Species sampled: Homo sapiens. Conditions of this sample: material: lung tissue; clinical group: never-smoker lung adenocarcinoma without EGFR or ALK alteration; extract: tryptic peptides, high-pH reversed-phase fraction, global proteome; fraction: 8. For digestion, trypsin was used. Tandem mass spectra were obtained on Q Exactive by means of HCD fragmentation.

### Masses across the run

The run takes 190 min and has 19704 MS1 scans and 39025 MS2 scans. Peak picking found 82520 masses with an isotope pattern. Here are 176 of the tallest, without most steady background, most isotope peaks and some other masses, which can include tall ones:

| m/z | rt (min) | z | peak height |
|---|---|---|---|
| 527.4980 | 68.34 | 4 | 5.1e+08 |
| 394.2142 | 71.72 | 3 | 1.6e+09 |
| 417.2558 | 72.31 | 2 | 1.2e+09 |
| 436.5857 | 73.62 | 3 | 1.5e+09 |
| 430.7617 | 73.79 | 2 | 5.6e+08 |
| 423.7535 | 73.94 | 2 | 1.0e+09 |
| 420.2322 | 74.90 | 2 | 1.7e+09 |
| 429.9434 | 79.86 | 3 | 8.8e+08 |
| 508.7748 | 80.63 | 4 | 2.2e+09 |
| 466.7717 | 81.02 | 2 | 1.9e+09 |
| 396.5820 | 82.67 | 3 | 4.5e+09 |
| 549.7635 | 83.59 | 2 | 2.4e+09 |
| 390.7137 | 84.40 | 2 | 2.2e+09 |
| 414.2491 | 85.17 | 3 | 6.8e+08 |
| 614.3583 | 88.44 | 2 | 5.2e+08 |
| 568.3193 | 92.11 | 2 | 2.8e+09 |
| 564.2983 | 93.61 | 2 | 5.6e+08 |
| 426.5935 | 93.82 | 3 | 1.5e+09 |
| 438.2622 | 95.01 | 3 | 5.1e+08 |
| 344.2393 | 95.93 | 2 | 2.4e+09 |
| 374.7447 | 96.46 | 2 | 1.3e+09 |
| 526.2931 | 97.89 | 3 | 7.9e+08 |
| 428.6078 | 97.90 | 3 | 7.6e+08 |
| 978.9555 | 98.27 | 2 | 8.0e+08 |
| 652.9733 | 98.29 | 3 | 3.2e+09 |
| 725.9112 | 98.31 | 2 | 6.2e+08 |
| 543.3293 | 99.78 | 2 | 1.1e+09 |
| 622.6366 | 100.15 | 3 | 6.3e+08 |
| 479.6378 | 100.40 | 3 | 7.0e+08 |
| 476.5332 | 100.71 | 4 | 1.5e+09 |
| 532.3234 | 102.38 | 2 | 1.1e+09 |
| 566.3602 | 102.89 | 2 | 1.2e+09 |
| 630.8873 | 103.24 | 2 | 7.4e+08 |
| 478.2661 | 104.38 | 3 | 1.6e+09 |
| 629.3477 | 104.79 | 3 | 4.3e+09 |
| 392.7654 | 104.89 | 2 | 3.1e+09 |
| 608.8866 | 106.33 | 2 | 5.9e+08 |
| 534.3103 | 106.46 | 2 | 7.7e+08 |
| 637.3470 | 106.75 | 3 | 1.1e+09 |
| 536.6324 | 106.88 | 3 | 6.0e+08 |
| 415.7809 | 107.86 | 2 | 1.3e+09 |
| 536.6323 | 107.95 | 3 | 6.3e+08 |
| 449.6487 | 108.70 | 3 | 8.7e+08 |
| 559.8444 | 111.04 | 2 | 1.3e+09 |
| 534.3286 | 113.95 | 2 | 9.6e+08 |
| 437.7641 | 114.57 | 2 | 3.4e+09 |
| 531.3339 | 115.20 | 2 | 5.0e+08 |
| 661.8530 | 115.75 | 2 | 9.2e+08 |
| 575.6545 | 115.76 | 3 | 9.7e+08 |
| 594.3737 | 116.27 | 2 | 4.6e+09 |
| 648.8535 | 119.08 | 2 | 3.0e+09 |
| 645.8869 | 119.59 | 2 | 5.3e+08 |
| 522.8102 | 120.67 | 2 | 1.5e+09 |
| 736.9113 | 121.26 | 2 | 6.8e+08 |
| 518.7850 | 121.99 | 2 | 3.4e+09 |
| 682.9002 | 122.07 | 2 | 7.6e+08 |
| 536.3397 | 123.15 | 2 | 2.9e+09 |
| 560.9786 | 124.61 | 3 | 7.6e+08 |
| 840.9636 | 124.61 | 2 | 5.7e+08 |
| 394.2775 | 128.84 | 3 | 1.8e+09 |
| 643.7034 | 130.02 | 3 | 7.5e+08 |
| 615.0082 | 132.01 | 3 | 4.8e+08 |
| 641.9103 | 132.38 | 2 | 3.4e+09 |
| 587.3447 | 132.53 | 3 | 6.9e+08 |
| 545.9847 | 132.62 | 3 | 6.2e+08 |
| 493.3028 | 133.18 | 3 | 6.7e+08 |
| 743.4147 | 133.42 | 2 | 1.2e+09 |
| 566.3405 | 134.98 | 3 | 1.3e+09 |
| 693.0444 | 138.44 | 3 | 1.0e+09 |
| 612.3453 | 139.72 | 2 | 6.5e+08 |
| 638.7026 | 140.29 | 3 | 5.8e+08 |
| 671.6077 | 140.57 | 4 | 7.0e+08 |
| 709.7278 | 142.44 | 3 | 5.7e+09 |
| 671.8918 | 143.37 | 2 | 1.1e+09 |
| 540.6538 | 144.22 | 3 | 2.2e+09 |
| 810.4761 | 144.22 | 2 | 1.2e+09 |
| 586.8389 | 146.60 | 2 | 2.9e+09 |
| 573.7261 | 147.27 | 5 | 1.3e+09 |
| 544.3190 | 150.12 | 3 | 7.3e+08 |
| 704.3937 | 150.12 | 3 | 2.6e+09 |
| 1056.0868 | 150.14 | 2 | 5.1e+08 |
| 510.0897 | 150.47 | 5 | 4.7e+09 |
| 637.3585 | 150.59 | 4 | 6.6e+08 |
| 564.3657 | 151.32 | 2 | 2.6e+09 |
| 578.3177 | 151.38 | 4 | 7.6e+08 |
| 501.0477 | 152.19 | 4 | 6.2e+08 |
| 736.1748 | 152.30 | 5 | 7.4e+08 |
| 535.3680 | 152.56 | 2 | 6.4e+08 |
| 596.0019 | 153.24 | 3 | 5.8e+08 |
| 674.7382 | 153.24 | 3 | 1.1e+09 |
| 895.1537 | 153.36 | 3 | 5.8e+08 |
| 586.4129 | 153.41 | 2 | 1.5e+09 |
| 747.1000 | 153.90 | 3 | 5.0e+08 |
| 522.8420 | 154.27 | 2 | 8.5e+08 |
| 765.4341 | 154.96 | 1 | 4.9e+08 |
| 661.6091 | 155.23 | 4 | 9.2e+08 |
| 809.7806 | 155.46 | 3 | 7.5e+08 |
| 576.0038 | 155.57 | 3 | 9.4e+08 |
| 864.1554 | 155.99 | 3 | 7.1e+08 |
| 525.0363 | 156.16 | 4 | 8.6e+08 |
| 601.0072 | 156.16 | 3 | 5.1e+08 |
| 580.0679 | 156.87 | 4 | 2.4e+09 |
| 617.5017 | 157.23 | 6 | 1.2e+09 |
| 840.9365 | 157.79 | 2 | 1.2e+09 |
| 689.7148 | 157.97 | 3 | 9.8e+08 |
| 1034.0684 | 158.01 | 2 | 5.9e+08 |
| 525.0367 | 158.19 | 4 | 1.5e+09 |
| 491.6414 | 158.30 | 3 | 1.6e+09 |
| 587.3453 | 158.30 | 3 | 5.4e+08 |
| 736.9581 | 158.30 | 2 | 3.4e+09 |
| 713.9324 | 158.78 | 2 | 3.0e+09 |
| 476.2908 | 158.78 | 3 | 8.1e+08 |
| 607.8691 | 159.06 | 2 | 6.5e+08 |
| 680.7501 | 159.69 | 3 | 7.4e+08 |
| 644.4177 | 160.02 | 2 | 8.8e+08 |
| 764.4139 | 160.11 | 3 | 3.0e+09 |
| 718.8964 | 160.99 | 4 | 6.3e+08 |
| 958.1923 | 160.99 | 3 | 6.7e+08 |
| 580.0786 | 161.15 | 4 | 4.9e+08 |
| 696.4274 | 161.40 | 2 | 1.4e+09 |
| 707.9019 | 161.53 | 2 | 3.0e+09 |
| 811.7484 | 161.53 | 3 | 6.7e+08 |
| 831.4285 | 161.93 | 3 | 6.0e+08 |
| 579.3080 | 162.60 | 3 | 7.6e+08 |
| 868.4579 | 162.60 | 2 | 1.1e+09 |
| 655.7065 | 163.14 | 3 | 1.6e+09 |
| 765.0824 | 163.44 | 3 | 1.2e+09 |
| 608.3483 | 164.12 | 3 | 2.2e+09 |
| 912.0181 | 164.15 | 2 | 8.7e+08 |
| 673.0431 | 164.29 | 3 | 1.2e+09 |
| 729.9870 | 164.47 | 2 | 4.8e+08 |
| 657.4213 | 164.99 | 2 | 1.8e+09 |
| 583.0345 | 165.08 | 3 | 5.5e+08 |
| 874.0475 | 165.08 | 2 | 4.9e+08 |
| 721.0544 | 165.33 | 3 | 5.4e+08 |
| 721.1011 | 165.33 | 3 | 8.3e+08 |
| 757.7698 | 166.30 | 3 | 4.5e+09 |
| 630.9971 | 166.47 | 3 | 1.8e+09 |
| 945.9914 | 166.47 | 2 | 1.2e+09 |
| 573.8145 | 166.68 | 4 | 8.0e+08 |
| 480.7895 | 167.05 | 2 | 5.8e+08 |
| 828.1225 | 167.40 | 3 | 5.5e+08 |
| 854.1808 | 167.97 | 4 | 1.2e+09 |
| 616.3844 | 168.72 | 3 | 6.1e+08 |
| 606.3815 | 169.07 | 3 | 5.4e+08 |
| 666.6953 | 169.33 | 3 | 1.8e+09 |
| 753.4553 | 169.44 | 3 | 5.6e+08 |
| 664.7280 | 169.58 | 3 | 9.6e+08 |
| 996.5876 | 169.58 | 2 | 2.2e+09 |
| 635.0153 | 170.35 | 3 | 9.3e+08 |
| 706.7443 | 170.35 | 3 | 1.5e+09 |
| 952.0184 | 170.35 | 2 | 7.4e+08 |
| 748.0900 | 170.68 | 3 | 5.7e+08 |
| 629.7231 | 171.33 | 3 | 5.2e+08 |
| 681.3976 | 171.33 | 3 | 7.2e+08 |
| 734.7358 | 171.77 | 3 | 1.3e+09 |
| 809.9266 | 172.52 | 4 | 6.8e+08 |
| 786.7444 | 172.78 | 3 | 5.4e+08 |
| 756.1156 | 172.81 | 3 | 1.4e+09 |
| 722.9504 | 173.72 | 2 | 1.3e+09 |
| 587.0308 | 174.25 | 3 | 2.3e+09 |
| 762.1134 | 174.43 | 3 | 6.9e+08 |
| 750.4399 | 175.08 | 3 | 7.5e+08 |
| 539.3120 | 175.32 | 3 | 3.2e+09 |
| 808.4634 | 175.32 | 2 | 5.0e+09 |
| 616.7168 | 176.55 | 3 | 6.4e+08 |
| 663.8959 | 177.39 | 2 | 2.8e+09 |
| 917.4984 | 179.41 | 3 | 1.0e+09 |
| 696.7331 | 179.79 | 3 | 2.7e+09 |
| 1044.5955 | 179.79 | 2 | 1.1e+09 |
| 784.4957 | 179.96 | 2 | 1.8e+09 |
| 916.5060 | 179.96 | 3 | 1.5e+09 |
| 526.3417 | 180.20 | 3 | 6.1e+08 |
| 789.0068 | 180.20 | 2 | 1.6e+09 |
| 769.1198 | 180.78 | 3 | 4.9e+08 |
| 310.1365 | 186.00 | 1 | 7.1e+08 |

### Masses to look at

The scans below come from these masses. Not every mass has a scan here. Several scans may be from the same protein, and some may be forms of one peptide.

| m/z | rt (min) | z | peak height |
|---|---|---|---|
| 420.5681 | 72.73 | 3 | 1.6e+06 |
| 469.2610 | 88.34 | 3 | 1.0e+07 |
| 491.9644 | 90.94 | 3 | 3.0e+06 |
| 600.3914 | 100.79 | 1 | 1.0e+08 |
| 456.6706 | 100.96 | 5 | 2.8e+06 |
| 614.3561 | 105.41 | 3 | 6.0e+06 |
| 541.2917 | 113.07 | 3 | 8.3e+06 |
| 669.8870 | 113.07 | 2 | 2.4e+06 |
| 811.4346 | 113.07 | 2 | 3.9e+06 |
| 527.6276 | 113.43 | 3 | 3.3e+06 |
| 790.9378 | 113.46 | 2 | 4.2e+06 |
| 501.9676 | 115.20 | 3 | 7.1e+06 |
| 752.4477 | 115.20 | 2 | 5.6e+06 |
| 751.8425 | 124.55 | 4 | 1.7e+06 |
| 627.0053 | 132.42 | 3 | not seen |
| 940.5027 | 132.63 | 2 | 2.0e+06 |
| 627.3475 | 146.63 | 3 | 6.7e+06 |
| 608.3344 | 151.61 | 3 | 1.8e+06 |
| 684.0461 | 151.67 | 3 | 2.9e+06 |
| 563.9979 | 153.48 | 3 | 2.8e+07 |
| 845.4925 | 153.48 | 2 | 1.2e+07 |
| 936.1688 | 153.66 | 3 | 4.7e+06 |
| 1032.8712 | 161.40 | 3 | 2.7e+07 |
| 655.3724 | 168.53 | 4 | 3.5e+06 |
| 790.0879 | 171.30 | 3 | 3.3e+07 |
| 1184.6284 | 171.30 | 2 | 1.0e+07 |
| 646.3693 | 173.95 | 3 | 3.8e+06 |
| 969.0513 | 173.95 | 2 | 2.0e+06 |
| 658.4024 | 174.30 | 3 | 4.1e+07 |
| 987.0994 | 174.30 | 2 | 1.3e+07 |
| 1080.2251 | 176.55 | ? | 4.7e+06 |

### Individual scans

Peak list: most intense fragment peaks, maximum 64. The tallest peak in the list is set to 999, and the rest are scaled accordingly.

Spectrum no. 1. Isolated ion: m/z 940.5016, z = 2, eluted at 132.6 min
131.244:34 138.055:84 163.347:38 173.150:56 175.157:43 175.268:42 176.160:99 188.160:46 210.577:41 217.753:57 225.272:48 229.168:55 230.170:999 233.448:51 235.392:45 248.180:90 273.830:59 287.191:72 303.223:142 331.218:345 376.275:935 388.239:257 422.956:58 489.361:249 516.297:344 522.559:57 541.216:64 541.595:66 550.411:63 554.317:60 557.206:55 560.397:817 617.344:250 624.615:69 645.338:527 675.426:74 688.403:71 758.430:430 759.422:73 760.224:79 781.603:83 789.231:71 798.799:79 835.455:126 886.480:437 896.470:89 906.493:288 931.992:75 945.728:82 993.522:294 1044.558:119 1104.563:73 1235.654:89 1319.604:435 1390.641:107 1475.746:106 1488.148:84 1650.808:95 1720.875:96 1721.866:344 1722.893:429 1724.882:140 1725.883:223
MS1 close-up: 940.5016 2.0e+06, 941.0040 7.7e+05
Annotation: 376.275 = y1 +K[TMT6plex], 489.361 = y2 +L, 560.397 = y3 +A, 675.426 = y4 +D, 835.455 = y5 +C[Carbamidomethyl], 906.493 = y6 +A, 993.522 = y7 +S, 331.218 = b1 +[TMT6plex]-T, 388.239 = b2 +G, 516.297 = b3 +Q, 645.338 = b4 +E, 758.430 = b5 +L, 886.480 = b6 +Q, 1044.558 = b8 +SA, 1319.604 = b10 +C[Carbamidomethyl]D, 1390.641 = b11 +A, 1104.563 = y8-NH3, 303.223 = a1, 617.344 = a4, 230.170 = cleaved tag
Best match: [TMT6plex]-TGQELQSAC[Carbamidomethyl]DALK[TMT6plex] via the M+1 peak [0.99]
From: Golgin subfamily B member 1 (GOLGB1, Q14789)

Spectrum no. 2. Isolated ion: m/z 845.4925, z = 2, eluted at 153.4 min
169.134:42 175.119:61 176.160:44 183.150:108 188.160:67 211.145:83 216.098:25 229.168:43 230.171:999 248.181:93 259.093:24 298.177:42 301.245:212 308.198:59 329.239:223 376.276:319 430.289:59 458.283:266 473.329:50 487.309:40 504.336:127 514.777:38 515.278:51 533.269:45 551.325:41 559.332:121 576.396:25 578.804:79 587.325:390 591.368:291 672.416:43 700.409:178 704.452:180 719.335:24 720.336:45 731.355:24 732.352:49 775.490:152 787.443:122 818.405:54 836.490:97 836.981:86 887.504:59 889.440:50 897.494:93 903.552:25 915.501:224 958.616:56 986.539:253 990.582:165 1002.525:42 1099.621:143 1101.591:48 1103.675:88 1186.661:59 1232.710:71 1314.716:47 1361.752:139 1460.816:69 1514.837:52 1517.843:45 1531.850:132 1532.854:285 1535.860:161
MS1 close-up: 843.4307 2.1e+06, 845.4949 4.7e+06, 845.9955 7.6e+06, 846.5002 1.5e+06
Annotation: 376.276 = y1 +K[TMT6plex], 504.336 = y2 +Q, 591.368 = y3 +S, 704.452 = y4 +L, 775.490 = y5 +A, 903.552 = y6 +Q, 990.582 = y7 +S, 1103.675 = y8 +L, 1232.710 = y9 +E, 1361.752 = y10 +E, 329.239 = b1 +[TMT6plex]-V, 458.283 = b2 +E, 587.325 = b3 +E, 700.409 = b4 +L, 787.443 = b5 +S, 915.501 = b6 +Q, 986.539 = b7 +A, 1099.621 = b8 +L, 1186.661 = b9 +S, 1314.716 = b10 +Q, 487.309 = y2-NH3, 897.494 = b6-H2O, 301.245 = a1, 430.289 = a2, 559.332 = a3, 672.416 = a4, 887.504 = a6, 836.490 = parent-H2O++, 836.981 = parent-NH3++, 216.098 = internal-SQ, 259.093 = internal-EE, 230.171 = cleaved tag
Best match: [TMT6plex]-VEELSQALSQK[TMT6plex] [0.99]
From: Golgin subfamily B member 1 (GOLGB1, Q14789)

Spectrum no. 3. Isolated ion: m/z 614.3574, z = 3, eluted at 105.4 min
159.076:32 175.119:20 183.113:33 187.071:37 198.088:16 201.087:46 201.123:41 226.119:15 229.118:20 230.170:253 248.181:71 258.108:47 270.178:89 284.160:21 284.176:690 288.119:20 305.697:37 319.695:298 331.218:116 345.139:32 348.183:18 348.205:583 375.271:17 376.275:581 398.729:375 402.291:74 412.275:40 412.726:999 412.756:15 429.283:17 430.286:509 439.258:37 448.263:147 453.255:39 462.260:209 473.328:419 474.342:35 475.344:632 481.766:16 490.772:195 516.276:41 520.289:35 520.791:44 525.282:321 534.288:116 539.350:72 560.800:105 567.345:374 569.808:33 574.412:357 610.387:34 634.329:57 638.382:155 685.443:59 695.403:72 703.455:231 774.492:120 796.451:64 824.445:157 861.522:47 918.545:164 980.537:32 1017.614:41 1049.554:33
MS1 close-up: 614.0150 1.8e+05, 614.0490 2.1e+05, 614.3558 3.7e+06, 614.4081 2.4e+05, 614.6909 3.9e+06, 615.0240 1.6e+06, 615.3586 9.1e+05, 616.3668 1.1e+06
Annotation: 376.275 = y1 +K[TMT6plex], 475.344 = y2 +V, 574.412 = y3 +V, 703.455 = y4 +E, 774.492 = y5 +A, 861.522 = y6 +S, 918.545 = y7 +G, 1017.614 = y8 +V, 331.218 = b1 +[TMT6plex]-T, 430.286 = b2 +V, 567.345 = b3 +H, 284.176 = b3++, 638.382 = b4 +A, 319.695 = b4++, 695.403 = b5 +G, 348.205 = b5++, 824.445 = b6 +E, 412.726 = b6++, 462.260 = b7++ +V, 980.537 = b8 +G, 490.772 = b8++, 534.288 = b9++ +S, 569.808 = b10++ +A, 634.329 = b11++ +E, 685.443 = y4-H2O, 412.275 = b2-H2O, 453.255 = b7-H2O++, 481.766 = b8-H2O++, 1049.554 = b9-H2O, 525.282 = b9-H2O++, 560.800 = b10-H2O++, 402.291 = a2, 539.350 = a3, 610.387 = a4, 796.451 = a6, 159.076 = internal-SA, 187.071 = internal-GE, 201.087 = internal-AE, 201.123 = internal-EV-CO, 229.118 = internal-EV, 258.108 = internal-AGE, 288.119 = internal-SAE, 345.139 = internal-GSAE, 230.170 = cleaved tag
Best match: [TMT6plex]-TVHAGEVGSAEVVK[TMT6plex] [0.99]
From: Adenosine deaminase (ADA, P00813)

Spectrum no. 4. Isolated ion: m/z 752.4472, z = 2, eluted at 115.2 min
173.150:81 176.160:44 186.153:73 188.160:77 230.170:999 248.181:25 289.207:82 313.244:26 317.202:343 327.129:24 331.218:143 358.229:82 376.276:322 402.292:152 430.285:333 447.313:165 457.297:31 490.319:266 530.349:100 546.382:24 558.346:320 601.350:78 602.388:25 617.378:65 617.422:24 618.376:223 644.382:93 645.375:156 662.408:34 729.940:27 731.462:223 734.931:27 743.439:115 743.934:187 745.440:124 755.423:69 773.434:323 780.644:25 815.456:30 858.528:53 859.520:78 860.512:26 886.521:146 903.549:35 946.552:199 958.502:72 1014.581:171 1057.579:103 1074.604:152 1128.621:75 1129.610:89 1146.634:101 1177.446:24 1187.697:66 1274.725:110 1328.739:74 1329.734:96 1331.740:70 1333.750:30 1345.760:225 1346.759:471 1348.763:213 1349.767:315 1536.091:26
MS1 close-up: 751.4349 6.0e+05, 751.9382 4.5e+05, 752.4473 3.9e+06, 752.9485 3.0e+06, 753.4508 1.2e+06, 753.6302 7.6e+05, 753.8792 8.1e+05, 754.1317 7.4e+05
Annotation: 376.276 = y1 +K[TMT6plex], 490.319 = y2 +N, 618.376 = y3 +Q, 731.462 = y4 +L, 859.520 = y5 +Q, 946.552 = y6 +S, 1074.604 = y7 +Q, 1187.697 = y8 +L, 317.202 = b1 +[TMT6plex]-S, 430.285 = b2 +L, 558.346 = b3 +Q, 645.375 = b4 +S, 773.434 = b5 +Q, 886.521 = b6 +L, 1014.581 = b7 +Q, 1128.621 = b8 +N, 601.350 = y3-NH3, 1057.579 = y7-NH3, 755.423 = b5-H2O, 289.207 = a1, 402.292 = a2, 530.349 = a3, 617.378 = a4, 745.440 = a5, 858.528 = a6, 743.439 = parent-H2O++, 743.934 = parent-NH3++, 230.170 = cleaved tag
Best match: [TMT6plex]-SLQSQLQNK[TMT6plex] [0.99]
From: Golgin subfamily B member 1 (GOLGB1, Q14789)

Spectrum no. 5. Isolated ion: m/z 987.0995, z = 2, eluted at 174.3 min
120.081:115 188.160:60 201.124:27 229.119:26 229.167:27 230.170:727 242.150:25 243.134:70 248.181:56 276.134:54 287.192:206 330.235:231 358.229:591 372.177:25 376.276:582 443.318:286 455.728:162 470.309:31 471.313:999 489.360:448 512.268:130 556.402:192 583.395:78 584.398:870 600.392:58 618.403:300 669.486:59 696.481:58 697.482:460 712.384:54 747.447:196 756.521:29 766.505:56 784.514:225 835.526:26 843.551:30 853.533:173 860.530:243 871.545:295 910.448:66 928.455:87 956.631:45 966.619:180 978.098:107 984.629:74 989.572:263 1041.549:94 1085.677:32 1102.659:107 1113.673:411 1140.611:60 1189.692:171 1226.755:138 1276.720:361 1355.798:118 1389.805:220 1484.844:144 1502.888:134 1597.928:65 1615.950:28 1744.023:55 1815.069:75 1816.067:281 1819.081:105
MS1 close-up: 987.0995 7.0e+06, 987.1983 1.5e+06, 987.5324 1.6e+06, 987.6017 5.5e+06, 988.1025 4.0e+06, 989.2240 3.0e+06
Annotation: 376.276 = y1 +K[TMT6plex], 489.360 = y2 +L, 618.403 = y3 +E, 747.447 = y4 +E, 860.530 = y5 +L, 989.572 = y6 +E, 1102.659 = y7 +I, 1189.692 = y8 +S, 1276.720 = y9 +S, 1389.805 = y10 +L, 1502.888 = y11 +L, 287.192 = b1 +[TMT6plex]-G, 358.229 = b2 +A, 471.313 = b3 +L, 584.398 = b4 +L, 697.482 = b5 +L, 784.514 = b6 +S, 871.545 = b7 +S, 984.629 = b8 +I, 1113.673 = b9 +E, 1226.755 = b10 +L, 1355.798 = b11 +E, 1484.844 = b12 +E, 1597.928 = b13 +L, 600.392 = y3-H2O, 766.505 = b6-H2O, 853.533 = b7-H2O, 966.619 = b8-H2O, 330.235 = a2, 443.318 = a3, 556.402 = a4, 669.486 = a5, 756.521 = a6, 843.551 = a7, 956.631 = a8, 1085.677 = a9, 978.098 = parent-H2O++, 201.124 = internal-LS, 243.134 = internal-IE, 372.177 = internal-ELE, 230.170 = cleaved tag
Best match: [TMT6plex]-GALLLSSIELEELK[TMT6plex] [0.99]
From: Golgin subfamily B member 1 (GOLGB1, Q14789)

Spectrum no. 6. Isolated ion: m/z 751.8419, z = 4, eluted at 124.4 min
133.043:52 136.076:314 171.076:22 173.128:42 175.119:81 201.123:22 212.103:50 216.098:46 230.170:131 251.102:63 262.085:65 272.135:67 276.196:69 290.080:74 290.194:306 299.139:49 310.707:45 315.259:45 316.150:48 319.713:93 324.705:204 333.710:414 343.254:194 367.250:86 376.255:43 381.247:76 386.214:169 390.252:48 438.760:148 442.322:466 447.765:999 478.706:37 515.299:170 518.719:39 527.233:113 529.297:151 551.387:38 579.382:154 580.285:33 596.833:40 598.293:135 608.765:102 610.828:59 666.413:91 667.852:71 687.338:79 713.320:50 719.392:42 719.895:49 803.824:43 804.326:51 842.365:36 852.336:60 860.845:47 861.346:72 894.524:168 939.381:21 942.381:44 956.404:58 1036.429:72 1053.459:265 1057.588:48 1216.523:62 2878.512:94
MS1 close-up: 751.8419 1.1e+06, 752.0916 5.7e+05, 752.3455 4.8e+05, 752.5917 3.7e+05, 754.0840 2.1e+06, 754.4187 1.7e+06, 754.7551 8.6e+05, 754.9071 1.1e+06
Annotation: 175.119 = y1 +R, 386.214 = y3 +PN, 343.254 = b1 +[TMT6plex]-I, 442.322 = b2 +V, 579.382 = b3 +H, 290.194 = b3++, 666.413 = b4 +S, 333.710 = b4++, 390.252 = b5++ +L, 894.524 = b6 +D, 447.765 = b6++, 1057.588 = b7 +Y, 529.297 = b7++, 610.828 = b8++ +Y, 667.852 = b9++ +N, 272.135 = y2-NH3, 598.293 = y5-CH4SO, 713.320 = y6-CH4SO, 842.365 = y7-CH4SO, 956.404 = y8-CH4SO, 1053.459 = y9-CH4SO, 1216.523 = y10-CH4SO, 324.705 = b4-H2O++, 381.247 = b5-H2O++, 438.760 = b6-H2O++, 315.259 = a1, 551.387 = a3, 173.128 = internal-SL-CO, 201.123 = internal-SL, 212.103 = internal-PN, 216.098 = internal-NT, 262.085 = internal-TC[Carbamidomethyl], 290.080 = internal-C[Carbamidomethyl]E, 316.150 = internal-SLD, 133.043 = imm. C(cam), 136.076 = imm. Y, 230.170 = cleaved tag
Best match: [TMT6plex]-IVHSLDYYNTC[Carbamidomethyl]EYPNEDEM[Oxidation]PNR [0.90]
From: Serrate RNA effector molecule homolog (SRRT, Q9BXP5)

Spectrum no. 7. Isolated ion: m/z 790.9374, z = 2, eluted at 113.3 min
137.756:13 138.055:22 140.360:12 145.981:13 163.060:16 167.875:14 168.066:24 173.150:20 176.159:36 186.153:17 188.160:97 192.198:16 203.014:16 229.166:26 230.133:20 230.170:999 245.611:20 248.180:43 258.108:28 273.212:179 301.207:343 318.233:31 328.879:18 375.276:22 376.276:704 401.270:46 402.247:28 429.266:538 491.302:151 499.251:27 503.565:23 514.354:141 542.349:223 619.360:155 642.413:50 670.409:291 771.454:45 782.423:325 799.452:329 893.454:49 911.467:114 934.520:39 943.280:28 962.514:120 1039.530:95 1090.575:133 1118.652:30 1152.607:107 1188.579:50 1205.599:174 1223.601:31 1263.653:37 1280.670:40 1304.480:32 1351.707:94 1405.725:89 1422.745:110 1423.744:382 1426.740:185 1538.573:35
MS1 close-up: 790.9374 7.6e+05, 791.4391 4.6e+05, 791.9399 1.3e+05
Annotation: 376.276 = y1 +K[TMT6plex], 491.302 = y2 +D, 619.360 = y3 +Q, 782.423 = y4 +Y, 911.467 = y5 +E, 1039.530 = y6 +Q, 1152.607 = y7 +L, 1280.670 = y8 +Q, 301.207 = b1 +[TMT6plex]-A, 429.266 = b2 +Q, 542.349 = b3 +L, 670.409 = b4 +Q, 799.452 = b5 +E, 962.514 = b6 +Y, 1090.575 = b7 +Q, 1205.599 = b8 +D, 893.454 = y5-H2O, 1188.579 = b8-NH3, 273.212 = a1, 401.270 = a2, 514.354 = a3, 642.413 = a4, 771.454 = a5, 934.520 = a6, 258.108 = internal-QE, 499.251 = internal-QLQE, 230.170 = cleaved tag
Best match: [TMT6plex]-AQLQEYQDK[TMT6plex] [0.99]
From: Golgin subfamily B member 1 (GOLGB1, Q14789)

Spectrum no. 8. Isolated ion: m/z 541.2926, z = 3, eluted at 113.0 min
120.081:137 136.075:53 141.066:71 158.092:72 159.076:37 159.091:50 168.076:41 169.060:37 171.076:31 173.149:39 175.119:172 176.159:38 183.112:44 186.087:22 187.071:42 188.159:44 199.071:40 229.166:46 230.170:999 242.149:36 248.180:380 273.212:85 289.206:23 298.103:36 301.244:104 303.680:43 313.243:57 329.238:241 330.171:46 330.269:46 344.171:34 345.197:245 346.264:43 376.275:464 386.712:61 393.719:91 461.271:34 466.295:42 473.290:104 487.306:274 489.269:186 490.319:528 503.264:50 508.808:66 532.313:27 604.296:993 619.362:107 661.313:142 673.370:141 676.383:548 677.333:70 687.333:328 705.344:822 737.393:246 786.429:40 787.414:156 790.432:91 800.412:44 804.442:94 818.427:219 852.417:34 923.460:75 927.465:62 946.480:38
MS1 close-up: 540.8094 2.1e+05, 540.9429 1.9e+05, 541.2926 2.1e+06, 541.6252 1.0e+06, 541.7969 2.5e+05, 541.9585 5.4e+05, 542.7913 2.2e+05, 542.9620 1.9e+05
Annotation: 376.275 = y1 +K[TMT6plex], 490.319 = y2 +N, 619.362 = y3 +E, 676.383 = y4 +G, 804.442 = y5 +Q, 329.238 = b1 +[TMT6plex]-V, 489.269 = b2 +C[Carbamidomethyl], 604.296 = b3 +D, 705.344 = b4 +T, 818.427 = b5 +L, 946.480 = b6 +Q, 473.290 = y2-NH3, 786.429 = y5-H2O, 787.414 = y5-NH3, 393.719 = y5-H2O++, 687.333 = b4-H2O, 800.412 = b5-H2O, 301.244 = a1, 461.271 = a2, 790.432 = a5, 158.092 = internal-QG-CO, 159.076 = internal-GE-CO, 169.060 = internal-GE-H2O, 186.087 = internal-QG, 187.071 = internal-GE, 242.149 = internal-LQ, 230.170 = cleaved tag
Best match: [TMT6plex]-VC[Carbamidomethyl]DTLQGENK[TMT6plex] [0.99]
From: Golgin subfamily B member 1 (GOLGB1, Q14789)

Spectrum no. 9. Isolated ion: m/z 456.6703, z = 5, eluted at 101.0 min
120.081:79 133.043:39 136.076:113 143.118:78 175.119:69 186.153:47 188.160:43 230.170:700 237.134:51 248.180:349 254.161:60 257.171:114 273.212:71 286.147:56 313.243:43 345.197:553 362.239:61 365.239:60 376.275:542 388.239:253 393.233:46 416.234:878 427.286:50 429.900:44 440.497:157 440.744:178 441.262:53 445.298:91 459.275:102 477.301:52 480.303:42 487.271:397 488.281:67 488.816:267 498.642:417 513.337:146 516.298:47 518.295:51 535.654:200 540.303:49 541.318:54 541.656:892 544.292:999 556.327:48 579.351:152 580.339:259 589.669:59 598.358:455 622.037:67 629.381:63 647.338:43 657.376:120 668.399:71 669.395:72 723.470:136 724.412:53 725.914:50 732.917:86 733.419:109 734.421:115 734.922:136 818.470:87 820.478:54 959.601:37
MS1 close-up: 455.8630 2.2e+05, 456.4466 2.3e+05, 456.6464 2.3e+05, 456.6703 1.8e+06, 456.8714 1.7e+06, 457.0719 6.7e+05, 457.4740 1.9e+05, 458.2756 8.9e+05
Annotation: 376.275 = y1 +K[TMT6plex], 513.337 = y2 +H, 257.171 = y2++, 723.470 = y4 +PL, 362.239 = y4++, 488.816 = y6++ +PR, 445.298 = y7+++ +K[TMT6plex], 498.642 = y8+++ +C[Carbamidomethyl], 541.656 = y9+++ +E, 579.351 = y10+++ +L, 598.358 = y11+++ +G, 622.037 = y12+++ +A, 345.197 = b1 +[TMT6plex]-D, 416.234 = b2 +A, 487.271 = b3 +A, 544.292 = b4 +G, 657.376 = b5 +L, 589.669 = b12+++, 959.601 = y6-NH3, 480.303 = y6-NH3++, 388.239 = a2, 459.275 = a3, 516.298 = a4, 629.381 = a5, 254.161 = internal-PR, 518.295 = internal-C[Carbamidomethyl]K[TMT6plex], 647.338 = internal-EC[Carbamidomethyl]K[TMT6plex], 133.043 = imm. C(cam), 230.170 = cleaved tag
Best match: [TMT6plex]-DAAGLEC[Carbamidomethyl]K[TMT6plex]PRPLHK[TMT6plex] [0.99]
From: Serrate RNA effector molecule homolog (SRRT, Q9BXP5)

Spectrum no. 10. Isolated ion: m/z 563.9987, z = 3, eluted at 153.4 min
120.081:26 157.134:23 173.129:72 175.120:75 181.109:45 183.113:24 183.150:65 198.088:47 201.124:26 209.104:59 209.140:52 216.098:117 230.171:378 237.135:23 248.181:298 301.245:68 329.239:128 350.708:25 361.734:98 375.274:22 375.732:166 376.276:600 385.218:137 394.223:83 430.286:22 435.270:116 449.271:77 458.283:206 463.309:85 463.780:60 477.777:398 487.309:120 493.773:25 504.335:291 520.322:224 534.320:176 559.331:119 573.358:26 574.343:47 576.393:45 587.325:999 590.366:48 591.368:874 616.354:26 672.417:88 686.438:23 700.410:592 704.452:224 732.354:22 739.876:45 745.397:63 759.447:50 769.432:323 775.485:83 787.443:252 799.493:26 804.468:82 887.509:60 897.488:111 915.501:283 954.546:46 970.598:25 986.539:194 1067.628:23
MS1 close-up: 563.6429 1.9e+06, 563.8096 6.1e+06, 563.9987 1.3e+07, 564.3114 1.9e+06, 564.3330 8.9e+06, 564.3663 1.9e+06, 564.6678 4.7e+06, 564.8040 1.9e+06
The same neutral mass as scan 2, at another charge and at about the same time. Shared peaks include scan 2's b5, b6, b7, y1, y2, y3, y4 and y5.
Annotation: 376.276 = y1 +K[TMT6plex], 504.335 = y2 +Q, 591.368 = y3 +S, 704.452 = y4 +L, 775.485 = y5 +A, 329.239 = b1 +[TMT6plex]-V, 458.283 = b2 +E, 587.325 = b3 +E, 700.410 = b4 +L, 787.443 = b5 +S, 915.501 = b6 +Q, 986.539 = b7 +A, 487.309 = y2-NH3, 573.358 = y3-H2O, 574.343 = y3-NH3, 686.438 = y4-H2O, 769.432 = b5-H2O, 897.488 = b6-H2O, 301.245 = a1, 430.286 = a2, 559.331 = a3, 672.417 = a4, 759.447 = a5, 887.509 = a6, 173.129 = internal-LS-CO, 183.113 = internal-LS-H2O, 198.088 = internal-SQ-H2O, 201.124 = internal-LS, 216.098 = internal-SQ, 230.171 = cleaved tag
Best match: [TMT6plex]-VEELSQALSQK[TMT6plex] [0.99]
From: Golgin subfamily B member 1 (GOLGB1, Q14789)

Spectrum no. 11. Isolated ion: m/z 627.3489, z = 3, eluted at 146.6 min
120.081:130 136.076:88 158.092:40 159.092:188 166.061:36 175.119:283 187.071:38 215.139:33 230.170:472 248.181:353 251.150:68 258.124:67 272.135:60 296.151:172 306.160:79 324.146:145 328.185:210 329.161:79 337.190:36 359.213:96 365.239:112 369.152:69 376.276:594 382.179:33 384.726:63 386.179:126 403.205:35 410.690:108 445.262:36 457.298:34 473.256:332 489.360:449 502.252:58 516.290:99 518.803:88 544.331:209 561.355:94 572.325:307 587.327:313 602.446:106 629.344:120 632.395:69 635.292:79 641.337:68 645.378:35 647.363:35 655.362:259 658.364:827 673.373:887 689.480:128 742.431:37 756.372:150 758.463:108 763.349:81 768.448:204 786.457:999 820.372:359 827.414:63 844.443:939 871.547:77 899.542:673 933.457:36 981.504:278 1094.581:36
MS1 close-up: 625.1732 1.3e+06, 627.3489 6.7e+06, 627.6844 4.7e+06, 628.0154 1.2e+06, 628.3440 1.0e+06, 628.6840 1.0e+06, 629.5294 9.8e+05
Annotation: 175.119 = y1 +R, 403.205 = y3 +NN, 516.290 = y4 +I, 587.327 = y5 +A, 658.364 = y6 +A, 844.443 = y7 +W, 981.504 = y8 +H, 1094.581 = y9 +L, 359.213 = b1 +[TMT6plex]-E, 473.256 = b2 +N, 572.325 = b3 +V, 673.373 = b4 +T, 786.457 = b5 +L, 899.542 = b6 +L, 518.803 = b7++ +H, 647.363 = b9++ +WA, 158.092 = y1-NH3, 272.135 = y2-NH3, 386.179 = y3-NH3, 641.337 = y6-NH3, 827.414 = y7-NH3, 655.362 = b4-H2O, 768.448 = b5-H2O, 445.262 = a2, 544.331 = a3, 645.378 = a4, 758.463 = a5, 871.547 = a6, 215.139 = internal-TL, 251.150 = internal-LH, 258.124 = internal-WA, 296.151 = internal-HW-CO, 324.146 = internal-HW, 329.161 = internal-WAA, 159.092 = imm. W, 230.170 = cleaved tag
Best match: [TMT6plex]-ENVTLLHWAAINNR [0.99]
From: Palmitoyltransferase ZDHHC17 (ZDHHC17, Q8IUH5)

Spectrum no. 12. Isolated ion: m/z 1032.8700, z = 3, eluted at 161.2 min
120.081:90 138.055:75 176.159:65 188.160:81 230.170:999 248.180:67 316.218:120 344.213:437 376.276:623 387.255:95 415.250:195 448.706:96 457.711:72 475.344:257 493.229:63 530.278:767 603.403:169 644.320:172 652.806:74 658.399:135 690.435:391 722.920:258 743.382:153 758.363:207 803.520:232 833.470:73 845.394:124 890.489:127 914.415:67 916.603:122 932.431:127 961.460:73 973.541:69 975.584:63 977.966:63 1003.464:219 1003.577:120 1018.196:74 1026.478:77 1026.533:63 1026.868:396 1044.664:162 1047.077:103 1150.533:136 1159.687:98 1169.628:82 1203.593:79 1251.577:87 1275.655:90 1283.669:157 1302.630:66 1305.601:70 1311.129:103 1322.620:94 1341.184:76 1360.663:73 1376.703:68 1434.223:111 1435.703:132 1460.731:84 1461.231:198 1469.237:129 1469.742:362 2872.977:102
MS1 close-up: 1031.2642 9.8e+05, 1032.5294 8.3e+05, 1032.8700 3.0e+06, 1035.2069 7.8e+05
Annotation: 376.276 = y1 +K[TMT6plex], 475.344 = y2 +V, 603.403 = y3 +Q, 690.435 = y4 +S, 803.520 = y5 +L, 916.603 = y6 +L, 1044.664 = y7 +Q, 1159.687 = y8 +D, 658.399 = y9++ +R, 722.920 = y10++ +E, 973.541 = y15++, 1047.077 = y16++ +F, 1169.628 = y19++ +SSA, 1283.669 = y21++ +NN, 1341.184 = y22++ +D, 1376.703 = y23++ +A, 344.213 = b1 +[TMT6plex]-N, 415.250 = b2 +A, 530.278 = b3 +D, 644.320 = b4 +N, 758.363 = b5 +N, 845.394 = b6 +S, 932.431 = b7 +S, 1003.464 = b8 +A, 1150.533 = b9 +F, 1251.577 = b10 +T, 1322.620 = b11 +A, 1435.703 = b12 +L, 1026.478 = b17++, 1203.593 = b20++ +QLL, 1311.129 = b22++ +SQ, 1360.663 = b23++ +V, 914.415 = b7-H2O, 1305.601 = b11-NH3, 1302.630 = b22-NH3++, 316.218 = a1, 387.255 = a2, 1026.533 = parent-H2O+++, 1026.868 = parent-NH3+++, 120.081 = imm. F, 230.170 = cleaved tag
Best match: [TMT6plex]-NADNNSSAFTALSEERDQLLSQVK[TMT6plex] via the M+1 peak [0.99]
From: Golgin subfamily B member 1 (GOLGB1, Q14789)

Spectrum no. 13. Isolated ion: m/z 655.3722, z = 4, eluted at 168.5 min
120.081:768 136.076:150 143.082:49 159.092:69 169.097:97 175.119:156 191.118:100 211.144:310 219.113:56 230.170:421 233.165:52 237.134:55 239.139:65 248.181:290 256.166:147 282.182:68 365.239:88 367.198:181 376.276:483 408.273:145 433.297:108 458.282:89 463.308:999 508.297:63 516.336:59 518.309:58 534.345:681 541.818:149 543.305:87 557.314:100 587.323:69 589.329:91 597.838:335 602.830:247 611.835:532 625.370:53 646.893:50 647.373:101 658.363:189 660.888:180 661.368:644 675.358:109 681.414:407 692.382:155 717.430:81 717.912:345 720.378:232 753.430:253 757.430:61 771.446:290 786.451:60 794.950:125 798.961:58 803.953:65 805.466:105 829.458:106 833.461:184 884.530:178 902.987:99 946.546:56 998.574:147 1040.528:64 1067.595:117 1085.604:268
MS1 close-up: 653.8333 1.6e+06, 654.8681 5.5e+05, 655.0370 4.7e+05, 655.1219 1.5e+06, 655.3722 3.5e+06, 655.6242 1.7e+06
Annotation: 376.276 = y1 +K[TMT6plex], 463.308 = y2 +S, 534.345 = y3 +A, 681.414 = y4 +F, 508.297 = y17++++, 458.282 = b2 +[TMT6plex]-ID, 587.323 = b3 +E, 658.363 = b4 +A, 771.446 = b5 +L, 884.530 = b6 +I, 998.574 = b7 +N, 1085.604 = b8 +S, 611.835 = b9++ +H, 661.368 = b10++ +V, 717.912 = b11++ +L, 753.430 = b12++ +A, 803.953 = b13++ +T, 516.336 = y3-H2O, 757.430 = y12-H2O++, 1067.595 = b8-H2O, 602.830 = b9-H2O++, 794.950 = b13-H2O++, 902.987 = b15-H2O++, 191.118 = internal-FA-CO, 219.113 = internal-FA, 237.134 = internal-HV, 120.081 = imm. F, 230.170 = cleaved tag
Best match: [TMT6plex]-IDEALINSHVLATSEIFASK[TMT6plex] via the M+2 peak [0.99]
From: E3 ubiquitin-protein ligase MYCBP2 (MYCBP2, O75592)

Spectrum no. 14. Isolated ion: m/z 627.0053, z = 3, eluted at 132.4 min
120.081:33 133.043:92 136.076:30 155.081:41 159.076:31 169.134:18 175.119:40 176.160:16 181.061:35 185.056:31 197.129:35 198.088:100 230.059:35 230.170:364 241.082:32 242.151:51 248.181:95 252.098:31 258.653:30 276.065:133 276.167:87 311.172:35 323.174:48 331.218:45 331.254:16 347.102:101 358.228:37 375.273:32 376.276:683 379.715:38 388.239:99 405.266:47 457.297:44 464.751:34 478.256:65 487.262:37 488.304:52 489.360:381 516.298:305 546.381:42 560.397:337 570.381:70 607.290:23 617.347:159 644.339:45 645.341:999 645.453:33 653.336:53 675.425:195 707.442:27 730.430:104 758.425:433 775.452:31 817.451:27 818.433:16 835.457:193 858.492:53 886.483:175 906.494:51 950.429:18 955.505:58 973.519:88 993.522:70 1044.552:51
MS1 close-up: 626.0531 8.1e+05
Annotation: 376.276 = y1 +K[TMT6plex], 489.360 = y2 +L, 560.397 = y3 +A, 675.425 = y4 +D, 835.457 = y5 +C[Carbamidomethyl], 906.494 = y6 +A, 993.522 = y7 +S, 331.218 = b1 +[TMT6plex]-T, 388.239 = b2 +G, 516.298 = b3 +Q, 645.341 = b4 +E, 758.425 = b5 +L, 886.483 = b6 +Q, 973.519 = b7 +S, 1044.552 = b8 +A, 817.451 = y5-H2O, 818.433 = y5-NH3, 955.505 = b7-H2O, 488.304 = a3, 617.347 = a4, 730.430 = a5, 858.492 = a6, 159.076 = internal-SA, 242.151 = internal-LQ, 276.065 = internal-C[Carbamidomethyl]D, 347.102 = internal-AC[Carbamidomethyl]D, 133.043 = imm. C(cam), 230.170 = cleaved tag
Best match: [TMT6plex]-TGQELQSAC[Carbamidomethyl]DALK[TMT6plex] [0.99]
From: Golgin subfamily B member 1 (GOLGB1, Q14789)

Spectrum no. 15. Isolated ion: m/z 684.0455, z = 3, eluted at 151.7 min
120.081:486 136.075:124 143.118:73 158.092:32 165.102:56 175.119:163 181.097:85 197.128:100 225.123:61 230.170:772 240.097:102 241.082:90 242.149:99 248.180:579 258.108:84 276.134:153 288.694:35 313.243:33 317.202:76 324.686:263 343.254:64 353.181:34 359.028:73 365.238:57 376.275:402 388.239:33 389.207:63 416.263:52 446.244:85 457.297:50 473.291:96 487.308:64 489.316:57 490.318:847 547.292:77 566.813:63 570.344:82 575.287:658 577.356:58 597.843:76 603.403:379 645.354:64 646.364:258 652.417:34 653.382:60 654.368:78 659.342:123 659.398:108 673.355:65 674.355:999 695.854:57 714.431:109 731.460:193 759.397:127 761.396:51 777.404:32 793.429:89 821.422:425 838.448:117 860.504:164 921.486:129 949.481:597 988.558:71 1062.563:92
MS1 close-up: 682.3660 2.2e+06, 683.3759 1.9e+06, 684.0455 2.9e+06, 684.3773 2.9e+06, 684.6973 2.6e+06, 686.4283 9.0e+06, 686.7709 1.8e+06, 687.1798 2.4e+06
Annotation: 376.275 = y1 +K[TMT6plex], 490.318 = y2 +N, 603.403 = y3 +I, 731.460 = y4 +Q, 860.504 = y5 +E, 988.558 = y6 +Q, 317.202 = b1 +[TMT6plex]-S, 446.244 = b2 +E, 575.287 = b3 +E, 674.355 = b4 +V, 821.422 = b5 +F, 949.481 = b6 +Q, 1062.563 = b7 +L, 473.291 = y2-NH3, 714.431 = y4-NH3, 547.292 = a3, 646.364 = a4, 793.429 = a5, 921.486 = a6, 240.097 = internal-QE-H2O, 242.149 = internal-QL, 258.108 = internal-QE, 276.134 = internal-FQ, 120.081 = imm. F, 230.170 = cleaved tag
Best match: [TMT6plex]-SEEVFQLQEQINK[TMT6plex] [0.99]
From: Golgin subfamily B member 1 (GOLGB1, Q14789)

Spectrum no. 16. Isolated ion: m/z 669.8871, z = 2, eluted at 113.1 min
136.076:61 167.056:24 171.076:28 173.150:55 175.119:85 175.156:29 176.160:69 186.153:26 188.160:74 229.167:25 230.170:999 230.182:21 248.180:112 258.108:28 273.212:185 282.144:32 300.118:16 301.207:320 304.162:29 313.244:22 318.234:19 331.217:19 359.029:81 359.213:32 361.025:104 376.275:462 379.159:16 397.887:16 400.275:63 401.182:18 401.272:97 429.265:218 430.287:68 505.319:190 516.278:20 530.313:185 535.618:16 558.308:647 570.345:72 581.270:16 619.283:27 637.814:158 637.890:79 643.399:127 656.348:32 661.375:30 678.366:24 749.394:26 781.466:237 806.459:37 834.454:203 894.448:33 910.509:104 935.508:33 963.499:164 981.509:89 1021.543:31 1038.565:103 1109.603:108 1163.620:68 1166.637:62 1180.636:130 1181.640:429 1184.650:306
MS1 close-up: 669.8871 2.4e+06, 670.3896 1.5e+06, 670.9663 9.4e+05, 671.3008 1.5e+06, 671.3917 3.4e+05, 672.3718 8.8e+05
Annotation: 376.275 = y1 +K[TMT6plex], 505.319 = y2 +E, 781.466 = y4 +IY, 910.509 = y5 +E, 1038.565 = y6 +Q, 301.207 = b1 +[TMT6plex]-A, 429.265 = b2 +Q, 558.308 = b3 +E, 834.454 = b5 +IY, 963.499 = b6 +E, 1021.543 = y6-NH3, 273.212 = a1, 401.272 = a2, 530.313 = a3, 806.459 = a5, 935.508 = a6, 661.375 = parent-NH3++, 258.108 = internal-QE, 136.076 = imm. Y, 230.170 = cleaved tag
Best match: [TMT6plex]-AQEIYEK[TMT6plex] [0.95]
From: Golgin subfamily B member 1 (GOLGB1, Q14789)

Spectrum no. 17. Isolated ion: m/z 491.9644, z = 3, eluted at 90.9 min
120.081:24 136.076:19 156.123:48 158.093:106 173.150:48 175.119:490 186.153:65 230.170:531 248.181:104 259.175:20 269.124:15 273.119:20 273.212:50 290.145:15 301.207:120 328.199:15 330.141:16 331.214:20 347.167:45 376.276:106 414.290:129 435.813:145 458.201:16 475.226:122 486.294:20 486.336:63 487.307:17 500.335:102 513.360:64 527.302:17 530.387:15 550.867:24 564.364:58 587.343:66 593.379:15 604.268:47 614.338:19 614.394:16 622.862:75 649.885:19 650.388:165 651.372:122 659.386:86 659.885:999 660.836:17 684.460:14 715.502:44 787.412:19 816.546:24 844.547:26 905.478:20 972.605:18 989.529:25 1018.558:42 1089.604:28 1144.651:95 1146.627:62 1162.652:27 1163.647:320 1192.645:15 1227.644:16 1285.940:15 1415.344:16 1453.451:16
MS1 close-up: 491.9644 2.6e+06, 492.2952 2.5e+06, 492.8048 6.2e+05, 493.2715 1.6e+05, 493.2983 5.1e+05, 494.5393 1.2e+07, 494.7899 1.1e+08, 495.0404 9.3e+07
Annotation: 175.119 = y1 +R, 290.145 = y2 +D, 347.167 = y3 +G, 475.226 = y4 +Q, 604.268 = y5 +E, 587.343 = y8++ +LVK[TMT6plex], 301.207 = b1 +[TMT6plex]-A, 414.290 = b2 +L, 513.360 = b3 +V, 435.813 = b4++ +K[TMT6plex], 500.335 = b5++ +E, 564.364 = b6++ +Q, 650.388 = b8++ +GD, 158.093 = y1-NH3, 273.119 = y2-NH3, 330.141 = y3-NH3, 458.201 = y4-NH3, 273.212 = a1, 486.294 = parent-NH3+++, 230.170 = cleaved tag
Best match: [TMT6plex]-ALVK[TMT6plex]EQGDR [0.99]
From: Coronin-1B (CORO1B, Q9BR76)

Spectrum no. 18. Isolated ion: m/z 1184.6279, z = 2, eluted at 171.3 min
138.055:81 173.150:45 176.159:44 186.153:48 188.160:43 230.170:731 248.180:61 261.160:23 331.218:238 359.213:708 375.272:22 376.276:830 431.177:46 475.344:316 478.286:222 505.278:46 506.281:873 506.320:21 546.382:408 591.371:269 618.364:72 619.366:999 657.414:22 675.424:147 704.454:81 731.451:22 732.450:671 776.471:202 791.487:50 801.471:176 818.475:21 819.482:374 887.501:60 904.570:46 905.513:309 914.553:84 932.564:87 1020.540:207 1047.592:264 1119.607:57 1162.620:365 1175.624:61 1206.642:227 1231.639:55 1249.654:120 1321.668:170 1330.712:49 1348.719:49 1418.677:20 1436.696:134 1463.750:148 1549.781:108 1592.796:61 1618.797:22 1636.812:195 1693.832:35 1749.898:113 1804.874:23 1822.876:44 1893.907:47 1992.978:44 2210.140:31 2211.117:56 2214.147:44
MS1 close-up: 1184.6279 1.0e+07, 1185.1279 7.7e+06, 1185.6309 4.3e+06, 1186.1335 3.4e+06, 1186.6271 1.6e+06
Annotation: 376.276 = y1 +K[TMT6plex], 475.344 = y2 +V, 546.382 = y3 +A, 675.424 = y4 +E, 776.471 = y5 +T, 905.513 = y6 +E, 1020.540 = y7 +D, 1119.607 = y8 +V, 1206.642 = y9 +S, 1321.668 = y10 +D, 1436.696 = y11 +D, 1549.781 = y12 +L, 1636.812 = y13 +S, 1749.898 = y14 +L, 359.213 = b1 +[TMT6plex]-E, 506.281 = b2 +F, 619.366 = b3 +L, 732.450 = b4 +L, 819.482 = b5 +S, 932.564 = b6 +L, 1047.592 = b7 +D, 1162.620 = b8 +D, 1249.654 = b9 +S, 1348.719 = b10 +V, 1463.750 = b11 +D, 1592.796 = b12 +E, 1693.832 = b13 +T, 1822.876 = b14 +E, 1893.907 = b15 +A, 1992.978 = b16 +V, 657.414 = y4-H2O, 887.501 = y6-H2O, 1418.677 = y11-H2O, 1618.797 = y13-H2O, 801.471 = b5-H2O, 914.553 = b6-H2O, 1231.639 = b9-H2O, 1330.712 = b10-H2O, 1804.874 = b14-H2O, 331.218 = a1, 478.286 = a2, 591.371 = a3, 704.454 = a4, 791.487 = a5, 904.570 = a6, 1175.624 = parent-H2O++, 261.160 = internal-FL, 431.177 = internal-SLDD, 230.170 = cleaved tag
Best match: [TMT6plex]-EFLLSLDDSVDETEAVK[TMT6plex] [0.99]
From: Serrate RNA effector molecule homolog (SRRT, Q9BXP5)

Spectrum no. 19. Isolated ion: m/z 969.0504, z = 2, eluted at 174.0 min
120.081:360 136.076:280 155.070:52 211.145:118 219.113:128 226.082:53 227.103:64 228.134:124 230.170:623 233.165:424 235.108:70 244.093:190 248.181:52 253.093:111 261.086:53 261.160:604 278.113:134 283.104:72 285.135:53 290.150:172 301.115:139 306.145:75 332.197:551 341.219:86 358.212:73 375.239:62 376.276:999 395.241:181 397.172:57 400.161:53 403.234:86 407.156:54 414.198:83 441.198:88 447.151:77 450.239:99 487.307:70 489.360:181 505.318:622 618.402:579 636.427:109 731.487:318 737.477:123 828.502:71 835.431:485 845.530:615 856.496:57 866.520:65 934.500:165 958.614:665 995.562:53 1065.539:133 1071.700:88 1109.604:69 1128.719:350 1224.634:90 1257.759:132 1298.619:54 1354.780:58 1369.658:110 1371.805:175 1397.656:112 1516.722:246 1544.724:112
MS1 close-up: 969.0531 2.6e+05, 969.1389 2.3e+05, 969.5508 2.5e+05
Annotation: 376.276 = y1 +K[TMT6plex], 505.318 = y2 +E, 618.402 = y3 +L, 731.487 = y4 +L, 845.530 = y5 +N, 958.614 = y6 +I, 1071.700 = y7 +I, 1128.719 = y8 +G, 1257.759 = y9 +E, 1371.805 = y10 +N, 261.160 = b2 +LF, 332.197 = b3 +A, 403.234 = b4 +A, 487.307 = y2-H2O, 828.502 = y5-NH3, 1354.780 = y10-NH3, 233.165 = a2, 375.239 = a4, 219.113 = internal-FA, 226.082 = internal-NE-H2O, 228.134 = internal-IN, 235.108 = internal-AY, 244.093 = internal-NE, 278.113 = internal-YN, 283.104 = internal-NEG-H2O, 290.150 = internal-FAA, 301.115 = internal-NEG, 306.145 = internal-AAY, 341.219 = internal-IIN, 407.156 = internal-YNE, 414.198 = internal-NEGI, 120.081 = imm. F, 136.076 = imm. Y, 230.170 = cleaved tag
Best match: LFAAYNEGIINLLEK[TMT6plex] [0.99]
From: Phosphatidylinositol-binding clathrin assembly protein (PICALM, Q13492)

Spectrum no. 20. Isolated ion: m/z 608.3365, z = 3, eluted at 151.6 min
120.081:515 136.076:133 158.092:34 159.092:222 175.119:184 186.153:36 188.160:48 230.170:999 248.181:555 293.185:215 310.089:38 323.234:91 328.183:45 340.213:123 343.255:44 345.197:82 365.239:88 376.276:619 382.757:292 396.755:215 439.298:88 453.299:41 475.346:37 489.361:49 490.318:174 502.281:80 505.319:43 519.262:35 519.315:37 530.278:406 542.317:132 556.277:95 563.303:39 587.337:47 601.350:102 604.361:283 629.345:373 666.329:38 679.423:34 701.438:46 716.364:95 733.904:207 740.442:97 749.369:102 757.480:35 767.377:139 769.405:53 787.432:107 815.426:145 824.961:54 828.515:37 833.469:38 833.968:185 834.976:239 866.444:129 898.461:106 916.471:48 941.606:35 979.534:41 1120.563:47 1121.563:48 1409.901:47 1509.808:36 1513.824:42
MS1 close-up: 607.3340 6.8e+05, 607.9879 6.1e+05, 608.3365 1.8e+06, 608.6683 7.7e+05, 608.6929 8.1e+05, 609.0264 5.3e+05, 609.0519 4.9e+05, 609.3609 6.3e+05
Annotation: 376.276 = y1 +K[TMT6plex], 490.318 = y2 +N, 604.361 = y3 +N, 530.278 = b3 +[TMT6plex]-NGE, 629.345 = b4 +V, 815.426 = b5 +W, 916.471 = b6 +T, 1120.563 = b8 +FG, 587.337 = y3-NH3, 898.461 = b6-H2O, 502.281 = a3, 601.350 = a4, 787.432 = a5, 120.081 = imm. F, 159.092 = imm. W, 230.170 = cleaved tag, 1121.563 = b8 iso1
Best match: [TMT6plex]-NGEVWTFGVNNK[TMT6plex] [0.90]
From: E3 ubiquitin-protein ligase MYCBP2 (MYCBP2, O75592)

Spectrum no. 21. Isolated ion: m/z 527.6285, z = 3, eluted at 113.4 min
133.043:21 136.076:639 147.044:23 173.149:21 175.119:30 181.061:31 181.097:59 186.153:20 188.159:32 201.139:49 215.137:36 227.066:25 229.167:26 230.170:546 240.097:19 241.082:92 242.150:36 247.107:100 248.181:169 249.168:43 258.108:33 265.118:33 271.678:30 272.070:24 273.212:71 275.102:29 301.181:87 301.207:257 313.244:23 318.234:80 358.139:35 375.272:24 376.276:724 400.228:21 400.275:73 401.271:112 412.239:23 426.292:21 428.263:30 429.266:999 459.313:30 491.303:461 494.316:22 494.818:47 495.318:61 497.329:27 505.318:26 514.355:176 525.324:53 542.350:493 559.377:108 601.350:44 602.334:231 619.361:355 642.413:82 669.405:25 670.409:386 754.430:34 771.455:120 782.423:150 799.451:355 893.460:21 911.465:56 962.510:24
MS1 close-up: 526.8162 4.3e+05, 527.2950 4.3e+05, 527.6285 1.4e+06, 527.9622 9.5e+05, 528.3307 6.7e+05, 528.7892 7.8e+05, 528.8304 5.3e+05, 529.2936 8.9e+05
The same neutral mass as scan 7, in a different charge state and at about the same time. The peaks in common include that scan's b4, b5, b6, y1, y2, y3, y4 and y5.
Annotation: 376.276 = y1 +K[TMT6plex], 491.303 = y2 +D, 619.361 = y3 +Q, 782.423 = y4 +Y, 911.465 = y5 +E, 301.207 = b1 +[TMT6plex]-A, 429.266 = b2 +Q, 542.350 = b3 +L, 670.409 = b4 +Q, 799.451 = b5 +E, 962.510 = b6 +Y, 601.350 = y3-H2O, 602.334 = y3-NH3, 301.181 = y3-H2O++, 893.460 = y5-H2O, 412.239 = b2-NH3, 525.324 = b3-NH3, 273.212 = a1, 401.271 = a2, 514.355 = a3, 642.413 = a4, 771.455 = a5, 240.097 = internal-QE-H2O, 242.150 = internal-QL, 258.108 = internal-QE, 136.076 = imm. Y, 230.170 = cleaved tag
Best match: [TMT6plex]-AQLQEYQDK[TMT6plex] [0.99]
From: Golgin subfamily B member 1 (GOLGB1, Q14789)

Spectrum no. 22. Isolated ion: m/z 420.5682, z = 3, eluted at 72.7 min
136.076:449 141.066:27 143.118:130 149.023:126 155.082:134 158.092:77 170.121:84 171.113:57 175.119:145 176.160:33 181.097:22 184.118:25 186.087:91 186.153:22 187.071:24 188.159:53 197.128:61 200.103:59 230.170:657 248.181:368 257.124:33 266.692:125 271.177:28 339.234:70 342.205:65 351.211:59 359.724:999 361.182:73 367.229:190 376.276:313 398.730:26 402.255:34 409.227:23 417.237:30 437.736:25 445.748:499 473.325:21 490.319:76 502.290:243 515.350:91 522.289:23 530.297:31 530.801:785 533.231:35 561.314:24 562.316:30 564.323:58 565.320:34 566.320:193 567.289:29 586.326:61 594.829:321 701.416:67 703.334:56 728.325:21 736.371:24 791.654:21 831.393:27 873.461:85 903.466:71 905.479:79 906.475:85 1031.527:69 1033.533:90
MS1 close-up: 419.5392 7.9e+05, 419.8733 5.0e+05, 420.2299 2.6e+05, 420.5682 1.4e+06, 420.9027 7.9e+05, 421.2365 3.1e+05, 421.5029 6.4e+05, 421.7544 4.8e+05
Annotation: 376.276 = y1 +K[TMT6plex], 266.692 = y2++ +R, 359.724 = y4++ +GE, 417.237 = y5++ +D, 445.748 = y6++ +G, 502.290 = y7++ +L, 530.801 = y8++ +G, 566.320 = y9++ +A, 594.829 = y10++ +G, 200.103 = b3 +AGA, 257.124 = b4 +G, 728.325 = b9, 515.350 = y2-NH3, 701.416 = y4-NH3, 351.211 = y4-NH3++, 873.461 = y6-NH3, 522.289 = y8-NH3++, 143.118 = internal-GL-CO, 171.113 = internal-GL, 186.087 = internal-GAG, 187.071 = internal-GE, 230.170 = cleaved tag
Best match: AGAGLGDGERK[TMT6plex] [0.99]
From: Serrate RNA effector molecule homolog (SRRT, Q9BXP5)

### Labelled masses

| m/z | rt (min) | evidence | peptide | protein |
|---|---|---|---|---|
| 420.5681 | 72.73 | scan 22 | AGAGLGDGERK[TMT6plex] | SRRT |
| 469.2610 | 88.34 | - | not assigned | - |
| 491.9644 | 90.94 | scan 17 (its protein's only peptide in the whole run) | [TMT6plex]-ALVK[TMT6plex]EQGDR | CORO1B (rests on one peptide) |
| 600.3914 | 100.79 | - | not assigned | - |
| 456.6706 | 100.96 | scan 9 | [TMT6plex]-DAAGLEC[Carbamidomethyl]K[TMT6plex]PRPLHK[TMT6plex] | SRRT |
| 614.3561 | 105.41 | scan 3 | [TMT6plex]-TVHAGEVGSAEVVK[TMT6plex] | ADA |
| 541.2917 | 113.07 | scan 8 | [TMT6plex]-VC[Carbamidomethyl]DTLQGENK[TMT6plex] | GOLGB1 |
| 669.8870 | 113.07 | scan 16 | [TMT6plex]-AQEIYEK[TMT6plex] | GOLGB1 |
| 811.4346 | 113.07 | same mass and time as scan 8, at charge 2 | [TMT6plex]-VC[Carbamidomethyl]DTLQGENK[TMT6plex] | GOLGB1 |
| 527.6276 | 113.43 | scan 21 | [TMT6plex]-AQLQEYQDK[TMT6plex] | GOLGB1 |
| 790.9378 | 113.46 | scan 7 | [TMT6plex]-AQLQEYQDK[TMT6plex] | GOLGB1 |
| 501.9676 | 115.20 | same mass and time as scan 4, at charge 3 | [TMT6plex]-SLQSQLQNK[TMT6plex] | GOLGB1 |
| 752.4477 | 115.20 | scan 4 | [TMT6plex]-SLQSQLQNK[TMT6plex] | GOLGB1 |
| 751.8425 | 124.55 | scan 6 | [TMT6plex]-IVHSLDYYNTC[Carbamidomethyl]EYPNEDEM[Oxidation]PNR | SRRT |
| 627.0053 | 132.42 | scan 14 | [TMT6plex]-TGQELQSAC[Carbamidomethyl]DALK[TMT6plex] | GOLGB1 |
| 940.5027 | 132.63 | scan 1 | [TMT6plex]-TGQELQSAC[Carbamidomethyl]DALK[TMT6plex] via the M+1 peak | GOLGB1 |
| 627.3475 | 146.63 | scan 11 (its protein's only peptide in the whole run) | [TMT6plex]-ENVTLLHWAAINNR | ZDHHC17 (rests on one peptide) |
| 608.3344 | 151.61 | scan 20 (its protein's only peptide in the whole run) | [TMT6plex]-NGEVWTFGVNNK[TMT6plex] | MYCBP2 (rests on one peptide) |
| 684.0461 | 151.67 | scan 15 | [TMT6plex]-SEEVFQLQEQINK[TMT6plex] | GOLGB1 |
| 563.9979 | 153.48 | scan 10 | [TMT6plex]-VEELSQALSQK[TMT6plex] | GOLGB1 |
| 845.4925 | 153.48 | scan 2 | [TMT6plex]-VEELSQALSQK[TMT6plex] | GOLGB1 |
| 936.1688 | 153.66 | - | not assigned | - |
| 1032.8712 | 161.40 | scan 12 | [TMT6plex]-NADNNSSAFTALSEERDQLLSQVK[TMT6plex] via the M+1 peak | GOLGB1 |
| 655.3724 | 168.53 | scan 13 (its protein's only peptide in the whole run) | [TMT6plex]-IDEALINSHVLATSEIFASK[TMT6plex] via the M+2 peak | MYCBP2 (rests on one peptide) |
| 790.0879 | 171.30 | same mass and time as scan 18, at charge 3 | [TMT6plex]-EFLLSLDDSVDETEAVK[TMT6plex] | SRRT |
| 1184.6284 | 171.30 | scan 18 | [TMT6plex]-EFLLSLDDSVDETEAVK[TMT6plex] | SRRT |
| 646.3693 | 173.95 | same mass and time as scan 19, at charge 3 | LFAAYNEGIINLLEK[TMT6plex] | PICALM |
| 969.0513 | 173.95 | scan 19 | LFAAYNEGIINLLEK[TMT6plex] | PICALM |
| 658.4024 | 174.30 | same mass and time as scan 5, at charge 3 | [TMT6plex]-GALLLSSIELEELK[TMT6plex] | GOLGB1 |
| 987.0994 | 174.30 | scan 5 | [TMT6plex]-GALLLSSIELEELK[TMT6plex] | GOLGB1 |
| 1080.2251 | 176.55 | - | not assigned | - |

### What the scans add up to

- Scans 1, 2, 4, 5, 7, 8, 10, 12, 14, 15, 16 and 21: 9 peptides of Golgin subfamily B member 1 (GOLGB1, Q14789). These scans cover residues 387-399, 485-498, 703-709, 731-754, 835-843, 861-871, 1336-1348, 2278-2287 and 2919-2927 of its 3259 residues.
- Scans 6, 9, 18 and 22: 4 peptides of Serrate RNA effector molecule homolog (SRRT, Q9BXP5). These scans cover residues 154-170, 291-301, 406-419 and 618-639 of its 876 residues.
- Scans 13 and 20: 2 peptides of E3 ubiquitin-protein ligase MYCBP2 (MYCBP2, O75592). These scans cover residues 699-710 and 1065-1084 of its 4678 residues.